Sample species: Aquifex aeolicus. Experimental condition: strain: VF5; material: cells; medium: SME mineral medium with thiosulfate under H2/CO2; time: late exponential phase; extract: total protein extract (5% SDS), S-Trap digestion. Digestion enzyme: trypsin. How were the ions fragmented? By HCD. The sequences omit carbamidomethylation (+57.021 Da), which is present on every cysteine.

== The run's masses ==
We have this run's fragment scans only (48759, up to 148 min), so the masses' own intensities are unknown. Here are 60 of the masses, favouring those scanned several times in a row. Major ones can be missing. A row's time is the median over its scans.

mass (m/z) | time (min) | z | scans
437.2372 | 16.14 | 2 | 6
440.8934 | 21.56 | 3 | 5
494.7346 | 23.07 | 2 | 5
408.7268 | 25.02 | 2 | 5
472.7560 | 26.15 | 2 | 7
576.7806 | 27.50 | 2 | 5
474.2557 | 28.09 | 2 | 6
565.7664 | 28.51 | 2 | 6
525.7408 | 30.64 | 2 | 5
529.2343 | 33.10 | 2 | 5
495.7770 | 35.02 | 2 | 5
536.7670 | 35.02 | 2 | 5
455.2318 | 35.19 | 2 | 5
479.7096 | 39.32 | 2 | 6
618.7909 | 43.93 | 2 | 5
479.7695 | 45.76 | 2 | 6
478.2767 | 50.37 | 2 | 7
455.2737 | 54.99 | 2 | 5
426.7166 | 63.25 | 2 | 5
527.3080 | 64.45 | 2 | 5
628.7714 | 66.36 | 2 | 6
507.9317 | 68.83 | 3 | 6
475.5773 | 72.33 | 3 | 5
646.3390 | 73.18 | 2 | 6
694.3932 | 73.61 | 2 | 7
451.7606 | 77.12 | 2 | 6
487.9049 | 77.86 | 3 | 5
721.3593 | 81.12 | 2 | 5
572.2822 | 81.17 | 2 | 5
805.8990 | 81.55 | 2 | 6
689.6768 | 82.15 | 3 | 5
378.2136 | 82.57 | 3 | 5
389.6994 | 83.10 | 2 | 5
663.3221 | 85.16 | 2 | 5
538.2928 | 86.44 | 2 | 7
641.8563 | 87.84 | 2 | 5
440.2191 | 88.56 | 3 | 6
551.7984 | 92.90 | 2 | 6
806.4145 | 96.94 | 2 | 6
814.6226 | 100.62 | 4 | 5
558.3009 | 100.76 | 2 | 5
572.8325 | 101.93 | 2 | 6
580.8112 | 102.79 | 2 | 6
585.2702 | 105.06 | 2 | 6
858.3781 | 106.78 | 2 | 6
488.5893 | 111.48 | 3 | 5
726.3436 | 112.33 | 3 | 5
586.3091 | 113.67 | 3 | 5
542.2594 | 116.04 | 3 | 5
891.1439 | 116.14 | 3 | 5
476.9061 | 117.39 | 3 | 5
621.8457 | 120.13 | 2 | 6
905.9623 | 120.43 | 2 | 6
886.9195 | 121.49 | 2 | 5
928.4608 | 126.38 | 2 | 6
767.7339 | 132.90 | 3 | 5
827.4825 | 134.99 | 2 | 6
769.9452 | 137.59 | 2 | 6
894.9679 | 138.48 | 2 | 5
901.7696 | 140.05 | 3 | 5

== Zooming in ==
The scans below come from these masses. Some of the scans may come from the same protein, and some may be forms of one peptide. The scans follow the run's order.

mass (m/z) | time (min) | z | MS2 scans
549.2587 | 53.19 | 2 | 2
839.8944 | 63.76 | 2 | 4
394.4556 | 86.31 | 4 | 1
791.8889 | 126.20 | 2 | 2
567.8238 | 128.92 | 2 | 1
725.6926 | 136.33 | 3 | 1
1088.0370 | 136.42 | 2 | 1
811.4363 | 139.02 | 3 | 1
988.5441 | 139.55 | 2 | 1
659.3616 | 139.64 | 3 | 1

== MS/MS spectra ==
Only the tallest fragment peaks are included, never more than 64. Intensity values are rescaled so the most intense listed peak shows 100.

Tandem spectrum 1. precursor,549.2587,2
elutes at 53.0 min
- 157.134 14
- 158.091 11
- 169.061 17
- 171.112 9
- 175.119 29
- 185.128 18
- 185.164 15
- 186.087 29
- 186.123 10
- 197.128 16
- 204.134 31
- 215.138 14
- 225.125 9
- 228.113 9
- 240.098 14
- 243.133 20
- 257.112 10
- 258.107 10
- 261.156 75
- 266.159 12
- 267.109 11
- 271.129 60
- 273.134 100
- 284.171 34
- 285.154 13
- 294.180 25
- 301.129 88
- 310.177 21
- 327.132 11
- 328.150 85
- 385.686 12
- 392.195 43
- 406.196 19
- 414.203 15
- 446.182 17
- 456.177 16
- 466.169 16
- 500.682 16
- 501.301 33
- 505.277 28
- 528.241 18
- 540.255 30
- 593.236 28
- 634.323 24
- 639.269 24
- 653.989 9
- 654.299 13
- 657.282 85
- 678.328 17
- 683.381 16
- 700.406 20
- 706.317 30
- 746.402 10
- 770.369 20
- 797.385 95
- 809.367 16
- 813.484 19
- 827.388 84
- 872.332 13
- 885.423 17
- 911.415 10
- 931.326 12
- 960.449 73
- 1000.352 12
Interpretation: HYYELMGGK - 99%
Annotation: 186.123: y2-H2O, 204.134: y2, 261.156: y3, 273.134: a2, 301.129: b2, 392.195: y4, 406.196: internal YEL, 446.182: b3-H2O, 456.177: internal YYE, 505.277: y5, 540.255: p-H2O 2+, 593.236: b4, 634.323: y6, 678.328: a5, 706.317: b5, 797.385: y7, 960.449: y8

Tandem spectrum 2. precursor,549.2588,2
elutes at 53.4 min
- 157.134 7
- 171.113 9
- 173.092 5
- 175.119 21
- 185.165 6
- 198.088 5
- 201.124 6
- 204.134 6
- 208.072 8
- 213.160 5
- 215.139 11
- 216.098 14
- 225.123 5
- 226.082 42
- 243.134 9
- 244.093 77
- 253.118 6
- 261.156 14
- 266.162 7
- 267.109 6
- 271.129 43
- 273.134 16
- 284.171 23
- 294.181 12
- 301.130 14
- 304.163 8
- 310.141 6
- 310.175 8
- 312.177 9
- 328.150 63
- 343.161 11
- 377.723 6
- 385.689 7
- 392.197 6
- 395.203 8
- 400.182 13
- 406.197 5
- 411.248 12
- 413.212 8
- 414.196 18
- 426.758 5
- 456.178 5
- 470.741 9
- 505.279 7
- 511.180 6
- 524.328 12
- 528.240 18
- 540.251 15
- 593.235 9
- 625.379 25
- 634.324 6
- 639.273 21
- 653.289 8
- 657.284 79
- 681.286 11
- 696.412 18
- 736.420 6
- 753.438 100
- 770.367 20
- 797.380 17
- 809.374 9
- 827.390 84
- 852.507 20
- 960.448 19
Same precursor as scan 1 and at about the same time. The peaks in common include that scan's b4, y2, y3, y4, y5, y6, y7 and y8.
Interpretation: HYYELMGGK - 90%
Annotation: 204.134: y2, 261.156: y3, 273.134: a2, 301.130: b2, 392.197: y4, 505.279: y5, 540.251: p-H2O 2+, 593.235: b4, 634.324: y6, 797.380: y7, 960.448: y8

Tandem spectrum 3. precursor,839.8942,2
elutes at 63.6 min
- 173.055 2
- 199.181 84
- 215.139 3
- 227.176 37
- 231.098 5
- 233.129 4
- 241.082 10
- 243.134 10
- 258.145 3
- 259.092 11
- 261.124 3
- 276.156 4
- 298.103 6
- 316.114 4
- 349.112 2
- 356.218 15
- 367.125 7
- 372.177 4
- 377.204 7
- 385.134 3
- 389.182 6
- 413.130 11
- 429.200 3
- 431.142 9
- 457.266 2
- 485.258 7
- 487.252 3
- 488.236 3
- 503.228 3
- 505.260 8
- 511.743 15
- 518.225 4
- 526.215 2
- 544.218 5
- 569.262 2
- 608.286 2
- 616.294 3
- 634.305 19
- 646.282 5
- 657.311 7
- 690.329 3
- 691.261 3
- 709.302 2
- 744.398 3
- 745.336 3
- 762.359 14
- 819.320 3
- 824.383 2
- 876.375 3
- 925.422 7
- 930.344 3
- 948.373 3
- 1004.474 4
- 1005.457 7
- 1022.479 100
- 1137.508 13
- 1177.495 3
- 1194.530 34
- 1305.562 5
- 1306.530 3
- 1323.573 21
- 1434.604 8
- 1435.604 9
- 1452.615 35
Interpretation: LIEEGDPYQEQTEK - 99%
Annotation: 173.055: internal GD, 199.181: a2, 215.139: internal IE-CO, 227.176: b2, 231.098: internal TE, 233.129: internal PY-CO, 241.082: internal EE-H2O, 243.134: internal IE, 258.145: y2-H2O, 259.092: internal EE, 261.124: internal PY, 276.156: y2, 298.103: internal EEG-H2O, 316.114: internal EEG, 356.218: b3, 372.177: internal IEE, 377.204: y3, 389.182: internal PYQ, 429.200: internal IEEG, 431.142: internal EEGD, 457.266: a4, 485.258: b4, 487.252: y4-H2O, 488.236: y4-NH3, 503.228: y8-NH3 2+, 505.260: y4, 511.743: y8 2+, 518.225: internal PYQE, 569.262: y9 2+, 616.294: y5-H2O, 634.305: y5, 646.282: internal PYQEQ, 657.311: b6, 745.336: y6-NH3, 762.359: y6, 925.422: y7, 1004.474: y8-H2O, 1005.457: y8-NH3, 1022.479: y8, 1137.508: y9, 1177.495: y10-NH3, 1194.530: y10, 1305.562: y11-H2O, 1323.573: y11, 1434.604: y12-H2O, 1435.604: y12-H2O isotope, 1452.615: y12

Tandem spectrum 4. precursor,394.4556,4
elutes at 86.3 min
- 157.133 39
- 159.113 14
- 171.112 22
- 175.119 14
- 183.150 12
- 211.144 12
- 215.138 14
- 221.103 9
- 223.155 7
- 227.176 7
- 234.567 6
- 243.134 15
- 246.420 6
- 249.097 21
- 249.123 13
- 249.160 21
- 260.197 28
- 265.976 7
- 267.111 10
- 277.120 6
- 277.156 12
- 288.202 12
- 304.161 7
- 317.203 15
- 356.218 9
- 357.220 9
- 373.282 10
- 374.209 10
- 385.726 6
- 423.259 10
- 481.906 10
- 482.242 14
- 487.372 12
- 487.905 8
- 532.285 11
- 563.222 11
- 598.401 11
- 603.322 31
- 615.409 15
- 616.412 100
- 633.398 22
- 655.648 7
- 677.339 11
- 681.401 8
Interpretation: IEHFYDHPLYIK - 99%
Annotation: 215.138: a2, 243.134: b2, 260.197: y2, 317.203: y5 2+, 385.726: y6 2+, 423.259: y3, 487.905: y11 3+, 633.398: y5

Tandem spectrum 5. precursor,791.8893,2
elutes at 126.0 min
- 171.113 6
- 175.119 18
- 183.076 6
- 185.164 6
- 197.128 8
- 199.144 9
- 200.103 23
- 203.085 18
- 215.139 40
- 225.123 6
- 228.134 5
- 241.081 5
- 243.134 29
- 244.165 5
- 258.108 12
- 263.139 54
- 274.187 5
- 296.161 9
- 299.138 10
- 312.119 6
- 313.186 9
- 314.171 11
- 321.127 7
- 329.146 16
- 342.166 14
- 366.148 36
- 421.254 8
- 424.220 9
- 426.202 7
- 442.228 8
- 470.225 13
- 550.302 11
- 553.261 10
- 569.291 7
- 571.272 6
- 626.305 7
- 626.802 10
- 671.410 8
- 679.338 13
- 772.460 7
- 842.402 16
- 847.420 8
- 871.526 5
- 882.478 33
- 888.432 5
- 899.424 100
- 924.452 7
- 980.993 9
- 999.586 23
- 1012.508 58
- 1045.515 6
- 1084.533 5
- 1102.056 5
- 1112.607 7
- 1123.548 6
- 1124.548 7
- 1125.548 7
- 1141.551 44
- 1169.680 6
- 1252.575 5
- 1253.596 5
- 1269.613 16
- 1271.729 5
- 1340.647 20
Interpretation: ELAQELGYEEFVR - 99%
Annotation: 171.113: internal LG, 175.119: y1, 200.103: internal AQ, 215.139: a2, 225.123: b2-H2O, 243.134: b2, 258.108: internal QE, 274.187: y2, 296.161: b3-H2O, 313.186: internal LAQ, 314.171: b3, 329.146: internal AQE, 421.254: y3, 424.220: b4-H2O, 442.228: b4, 550.302: y4, 553.261: b5-H2O, 571.272: b5, 626.305: y10-H2O 2+, 626.802: y10-NH3 2+, 679.338: y5, 842.402: y6, 899.424: y7, 1012.508: y8, 1123.548: y9-H2O, 1124.548: y9-H2O isotope, 1125.548: y9-H2O 2nd isotope, 1141.551: y9, 1252.575: y10-NH3, 1269.613: y10, 1340.647: y11

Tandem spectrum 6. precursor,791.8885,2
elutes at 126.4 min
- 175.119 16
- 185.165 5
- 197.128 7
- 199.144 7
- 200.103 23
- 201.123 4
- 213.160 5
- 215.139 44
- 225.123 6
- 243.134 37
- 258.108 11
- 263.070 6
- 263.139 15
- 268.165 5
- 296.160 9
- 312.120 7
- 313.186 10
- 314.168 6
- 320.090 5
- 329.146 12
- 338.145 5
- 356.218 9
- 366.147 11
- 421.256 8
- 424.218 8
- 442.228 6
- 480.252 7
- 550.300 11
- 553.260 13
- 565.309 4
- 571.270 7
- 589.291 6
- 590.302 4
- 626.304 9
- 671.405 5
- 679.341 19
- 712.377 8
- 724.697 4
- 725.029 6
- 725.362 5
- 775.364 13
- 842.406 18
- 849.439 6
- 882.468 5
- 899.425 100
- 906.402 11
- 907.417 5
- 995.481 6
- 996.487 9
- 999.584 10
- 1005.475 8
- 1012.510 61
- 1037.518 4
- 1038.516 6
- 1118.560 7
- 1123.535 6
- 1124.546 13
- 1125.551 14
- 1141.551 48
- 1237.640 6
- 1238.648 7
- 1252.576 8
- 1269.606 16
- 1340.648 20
Same precursor as scan 5 and at about the same time. The peaks in common include that scan's y4, y5, y6, y7, y8, y9, y10 and y11.
Interpretation: ELAQELGYEEFVR - 99%
Annotation: 175.119: y1, 200.103: internal AQ, 215.139: a2, 225.123: b2-H2O, 243.134: b2, 258.108: internal QE, 296.160: b3-H2O, 313.186: internal LAQ, 314.168: b3, 329.146: internal AQE, 421.256: y3, 424.218: b4-H2O, 442.228: b4, 550.300: y4, 553.260: b5-H2O, 571.270: b5, 626.304: y10-H2O 2+, 679.341: y5, 842.406: y6, 899.425: y7, 995.481: y8-NH3, 1012.510: y8, 1123.535: y9-H2O, 1141.551: y9, 1252.576: y10-NH3, 1269.606: y10, 1340.648: y11

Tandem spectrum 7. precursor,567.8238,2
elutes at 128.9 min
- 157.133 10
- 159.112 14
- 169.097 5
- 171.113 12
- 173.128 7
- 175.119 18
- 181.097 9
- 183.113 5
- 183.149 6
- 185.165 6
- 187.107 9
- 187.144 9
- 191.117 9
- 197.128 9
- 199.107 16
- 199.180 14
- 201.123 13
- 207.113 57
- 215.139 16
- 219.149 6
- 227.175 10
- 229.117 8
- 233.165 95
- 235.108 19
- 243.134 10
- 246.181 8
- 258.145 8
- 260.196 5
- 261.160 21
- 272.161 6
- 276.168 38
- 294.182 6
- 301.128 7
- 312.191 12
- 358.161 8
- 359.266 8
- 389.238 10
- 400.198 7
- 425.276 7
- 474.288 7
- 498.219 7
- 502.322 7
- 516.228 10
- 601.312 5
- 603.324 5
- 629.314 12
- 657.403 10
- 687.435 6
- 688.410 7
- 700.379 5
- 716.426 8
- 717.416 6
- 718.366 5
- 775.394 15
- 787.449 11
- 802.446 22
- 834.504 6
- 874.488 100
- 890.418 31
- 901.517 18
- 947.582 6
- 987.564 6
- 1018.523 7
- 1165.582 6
Interpretation: FISALEDLVK - 99%
Annotation: 233.165: a2, 246.181: y2, 261.160: b2, 272.161: internal ISA, 358.161: internal LED, 359.266: y3, 474.288: y4, 603.324: y5, 716.426: y6, 787.449: y7, 874.488: y8, 987.564: y9

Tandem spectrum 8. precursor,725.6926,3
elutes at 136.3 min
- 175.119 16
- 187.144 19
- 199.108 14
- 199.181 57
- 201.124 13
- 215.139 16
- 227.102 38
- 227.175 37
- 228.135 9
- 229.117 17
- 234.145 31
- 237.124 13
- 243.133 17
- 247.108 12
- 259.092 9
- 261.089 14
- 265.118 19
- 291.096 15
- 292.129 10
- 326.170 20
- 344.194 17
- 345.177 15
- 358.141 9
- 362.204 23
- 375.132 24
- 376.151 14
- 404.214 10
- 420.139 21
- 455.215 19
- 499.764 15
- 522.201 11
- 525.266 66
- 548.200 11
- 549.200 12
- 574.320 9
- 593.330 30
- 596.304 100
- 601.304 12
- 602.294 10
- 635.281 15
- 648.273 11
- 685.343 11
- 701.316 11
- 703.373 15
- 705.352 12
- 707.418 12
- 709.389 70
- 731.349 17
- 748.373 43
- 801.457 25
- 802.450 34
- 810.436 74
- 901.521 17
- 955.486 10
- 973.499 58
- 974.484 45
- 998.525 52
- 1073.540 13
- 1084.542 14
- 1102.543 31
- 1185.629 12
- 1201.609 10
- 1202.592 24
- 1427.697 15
Interpretation: LIMENFPEVEYTLAYQSK - 99%
Annotation: 187.144: internal TL-CO, 199.108: internal PE-CO, 199.181: a2, 201.124: internal EV-CO, 215.139: internal TL, 227.102: internal PE, 227.175: b2, 229.117: internal EV, 234.145: y2, 237.124: internal YT-CO, 247.108: internal YT-H2O, 261.089: internal ME, 265.118: internal YT, 292.129: internal YQ, 326.170: internal PEV, 344.194: y3-H2O, 345.177: y3-NH3, 362.204: y3, 375.132: internal MEN, 455.215: internal PEVE, 522.201: internal MENF, 525.266: y4, 596.304: y5, 601.304: b5, 705.352: y12-H2O 2+, 709.389: y6, 731.349: b6-NH3, 748.373: b6, 810.436: y7, 955.486: y8-H2O, 973.499: y8, 1073.540: b9, 1084.542: y9-H2O, 1102.543: y9, 1201.609: y10, 1427.697: y12

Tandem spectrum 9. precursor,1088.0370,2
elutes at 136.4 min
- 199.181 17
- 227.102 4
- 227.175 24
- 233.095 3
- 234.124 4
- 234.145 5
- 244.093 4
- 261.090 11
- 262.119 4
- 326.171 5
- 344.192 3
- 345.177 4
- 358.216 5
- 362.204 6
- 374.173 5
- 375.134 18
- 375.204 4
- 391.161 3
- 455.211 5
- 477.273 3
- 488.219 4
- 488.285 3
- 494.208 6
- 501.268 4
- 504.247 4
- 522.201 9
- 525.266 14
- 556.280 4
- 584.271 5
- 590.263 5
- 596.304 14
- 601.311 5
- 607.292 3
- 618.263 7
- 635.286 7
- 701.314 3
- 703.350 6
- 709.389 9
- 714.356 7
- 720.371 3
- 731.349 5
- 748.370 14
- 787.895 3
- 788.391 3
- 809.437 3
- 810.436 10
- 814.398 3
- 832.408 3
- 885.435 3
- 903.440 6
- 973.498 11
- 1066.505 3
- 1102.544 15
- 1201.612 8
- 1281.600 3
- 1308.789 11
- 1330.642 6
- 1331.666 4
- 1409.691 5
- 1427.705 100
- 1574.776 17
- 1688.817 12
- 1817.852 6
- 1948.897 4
Same neutral mass as scan 8, in a different charge state and at about the same time. Shared peaks include scan 8's y4, y5, y6, y7, y8, y9, y10 and y12.
Interpretation: LIMENFPEVEYTLAYQSK - 99%
Annotation: 199.181: a2, 227.102: internal PE, 227.175: b2, 233.095: internal ME-CO, 234.124: internal NF-CO, 234.145: y2, 244.093: internal EN, 261.090: internal ME, 262.119: internal NF, 326.171: internal PEV, 344.192: y3-H2O, 345.177: y3-NH3, 358.216: b3, 362.204: y3, 374.173: internal IME, 375.134: internal MEN, 391.161: internal ENF, 455.211: internal PEVE, 488.219: internal IMEN, 522.201: internal MENF, 525.266: y4, 584.271: b5-NH3, 596.304: y5, 709.389: y6, 714.356: y12 2+, 720.371: a6, 731.349: b6-NH3, 748.370: b6, 787.895: y13 2+, 788.391: y13 2+ isotope, 810.436: y7, 973.498: y8, 1102.544: y9, 1201.612: y10, 1330.642: y11, 1409.691: y12-H2O, 1427.705: y12, 1574.776: y13, 1688.817: y14, 1817.852: y15, 1948.897: y16

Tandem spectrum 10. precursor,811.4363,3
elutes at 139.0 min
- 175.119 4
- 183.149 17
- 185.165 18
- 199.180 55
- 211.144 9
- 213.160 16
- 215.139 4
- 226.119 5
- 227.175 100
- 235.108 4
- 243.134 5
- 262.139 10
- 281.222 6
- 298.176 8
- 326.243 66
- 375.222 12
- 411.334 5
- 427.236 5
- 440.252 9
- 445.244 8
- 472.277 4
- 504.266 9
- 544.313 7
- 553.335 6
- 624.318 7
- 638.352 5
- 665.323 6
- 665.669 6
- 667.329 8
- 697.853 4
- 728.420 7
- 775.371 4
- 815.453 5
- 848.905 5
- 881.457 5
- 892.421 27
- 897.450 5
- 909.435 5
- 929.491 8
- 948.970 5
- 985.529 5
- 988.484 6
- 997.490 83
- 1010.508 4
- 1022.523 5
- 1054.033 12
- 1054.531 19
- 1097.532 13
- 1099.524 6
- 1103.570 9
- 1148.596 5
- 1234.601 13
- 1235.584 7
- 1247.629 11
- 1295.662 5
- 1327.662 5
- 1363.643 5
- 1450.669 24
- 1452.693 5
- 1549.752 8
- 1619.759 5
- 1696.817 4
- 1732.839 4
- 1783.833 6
Interpretation: LLVIPISFVSEHSETLYELDK - 99%
Annotation: 183.149: internal IP-CO, 185.165: internal LV-CO, 199.180: a2, 211.144: internal IP, 213.160: internal LV, 215.139: internal TL, 227.175: b2, 235.108: internal SF, 243.134: internal EL, 262.139: y2, 298.176: internal PIS, 326.243: b3, 375.222: y3, 445.244: internal PISF, 504.266: y4, 544.313: internal PISFV, 667.329: y5, 775.371: y13 2+, 848.905: y14 2+, 881.457: y7, 892.421: y15 2+, 948.970: y16 2+, 988.484: y17-H2O 2+, 997.490: y17 2+, 1010.508: y8, 1054.033: y18 2+, 1054.531: y18 2+ isotope, 1097.532: y9, 1103.570: y19 2+, 1234.601: y10, 1363.643: y11, 1450.669: y12, 1549.752: y13, 1696.817: y14, 1783.833: y15

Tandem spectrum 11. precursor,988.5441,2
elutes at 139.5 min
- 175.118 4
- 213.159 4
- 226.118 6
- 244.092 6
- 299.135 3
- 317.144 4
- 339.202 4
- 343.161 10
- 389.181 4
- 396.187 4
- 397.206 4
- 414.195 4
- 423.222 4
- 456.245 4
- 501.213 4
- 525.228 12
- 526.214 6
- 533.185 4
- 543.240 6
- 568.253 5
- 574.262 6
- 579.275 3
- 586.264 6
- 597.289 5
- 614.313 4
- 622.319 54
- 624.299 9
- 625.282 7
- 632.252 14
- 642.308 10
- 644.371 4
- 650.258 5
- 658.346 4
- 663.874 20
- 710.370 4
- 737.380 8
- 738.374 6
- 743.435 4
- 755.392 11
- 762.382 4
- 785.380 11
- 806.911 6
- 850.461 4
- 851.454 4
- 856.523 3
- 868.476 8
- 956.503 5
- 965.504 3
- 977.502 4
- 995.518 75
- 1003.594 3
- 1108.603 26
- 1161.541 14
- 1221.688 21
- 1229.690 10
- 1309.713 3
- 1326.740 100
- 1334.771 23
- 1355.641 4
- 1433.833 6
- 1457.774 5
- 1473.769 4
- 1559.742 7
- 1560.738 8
Interpretation: EGINEVILLPLYPQYSK - 99%
Annotation: 213.159: internal VI, 226.118: internal PQ, 244.092: internal NE, 343.161: internal NEV, 389.181: internal YPQ, 396.187: b4-H2O, 397.206: y3, 414.195: b4, 456.245: internal INEV, 525.228: b5-H2O, 526.214: b5-NH3, 543.240: b5, 614.313: a6, 622.319: y5, 624.299: b6-H2O, 625.282: b6-NH3, 642.308: b6, 737.380: b7-H2O, 755.392: b7, 762.382: internal PLYPQY, 785.380: y6, 850.461: b8-H2O, 851.454: b8-NH3, 868.476: b8, 977.502: y8-H2O, 995.518: y8, 1108.603: y9, 1221.688: y10, 1334.771: y11, 1433.833: y12
Probable co-eluting peptide: VGGGM[+15.9949]TMPPEFIVQEVLR [z=2] - 175.118: y1, 644.371: y5, 650.258: b7, 743.435: y6, 856.523: y7, 1003.594: y8, 1229.690: y10, 1326.740: y11, 1457.774: y12

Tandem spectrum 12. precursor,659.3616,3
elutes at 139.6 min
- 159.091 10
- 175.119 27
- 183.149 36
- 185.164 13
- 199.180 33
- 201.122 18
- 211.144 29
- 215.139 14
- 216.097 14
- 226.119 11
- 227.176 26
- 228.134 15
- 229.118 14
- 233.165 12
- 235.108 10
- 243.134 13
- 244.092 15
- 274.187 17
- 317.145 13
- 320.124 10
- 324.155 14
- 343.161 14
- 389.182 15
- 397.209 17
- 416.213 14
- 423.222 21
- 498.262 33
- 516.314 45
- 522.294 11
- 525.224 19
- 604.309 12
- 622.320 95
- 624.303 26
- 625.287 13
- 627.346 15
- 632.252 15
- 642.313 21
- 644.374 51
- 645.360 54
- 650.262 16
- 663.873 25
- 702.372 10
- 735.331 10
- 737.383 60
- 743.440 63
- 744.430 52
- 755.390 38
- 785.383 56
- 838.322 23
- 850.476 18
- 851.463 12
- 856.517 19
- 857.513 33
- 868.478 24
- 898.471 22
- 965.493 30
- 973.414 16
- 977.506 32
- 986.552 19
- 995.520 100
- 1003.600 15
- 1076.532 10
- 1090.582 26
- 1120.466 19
Same neutral mass as scan 11, at another charge and at about the same time. The peaks in common include scan 11's b6, b7, b8, y3, y5, y6 and y8.
Interpretation: EGINEVILLPLYPQYSK - 99%
Annotation: 343.161: internal NEV, 389.182: internal YPQ, 397.209: y3, 498.262: y8 2+, 604.309: y5-H2O, 622.320: y5, 624.303: b6-H2O, 625.287: b6-NH3, 642.313: b6, 737.383: b7-H2O, 755.390: b7, 785.383: y6, 868.478: b8, 898.471: y7, 977.506: y8-H2O, 995.520: y8
Probable co-eluting peptide: VGGGM[+15.9949]TMPPEFIVQEVLR [z=3] - 175.119: y1, 516.314: y4, 644.374: y5, 650.262: b7, 743.440: y6, 973.414: b10, 1003.600: y8

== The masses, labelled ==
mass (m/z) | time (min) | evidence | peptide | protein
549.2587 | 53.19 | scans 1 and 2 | HYYELMGGK | hemH
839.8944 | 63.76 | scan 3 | LIEEGDPYQEQTEK | hemH
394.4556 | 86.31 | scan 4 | IEHFYDHPLYIK | hemH
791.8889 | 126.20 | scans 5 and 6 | ELAQELGYEEFVR | hemH
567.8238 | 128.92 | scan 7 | FISALEDLVK | hemH
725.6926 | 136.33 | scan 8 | LIMENFPEVEYTLAYQSK | hemH
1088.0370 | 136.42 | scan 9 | LIMENFPEVEYTLAYQSK | hemH
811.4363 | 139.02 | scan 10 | LLVIPISFVSEHSETLYELDK | hemH
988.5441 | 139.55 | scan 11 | EGINEVILLPLYPQYSK | hemH
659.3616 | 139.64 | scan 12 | EGINEVILLPLYPQYSK | hemH

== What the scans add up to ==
- Scans 1, 2, 3, 4, 5, 6, 7, 8, 9, 10, 11 and 12: 8 peptides of Ferrochelatase (hemH, O67083). These scans cover residues 55-63, 108-124, 151-162, 191-204, 208-225, 251-271, 275-287 and 297-306 of its 309 residues.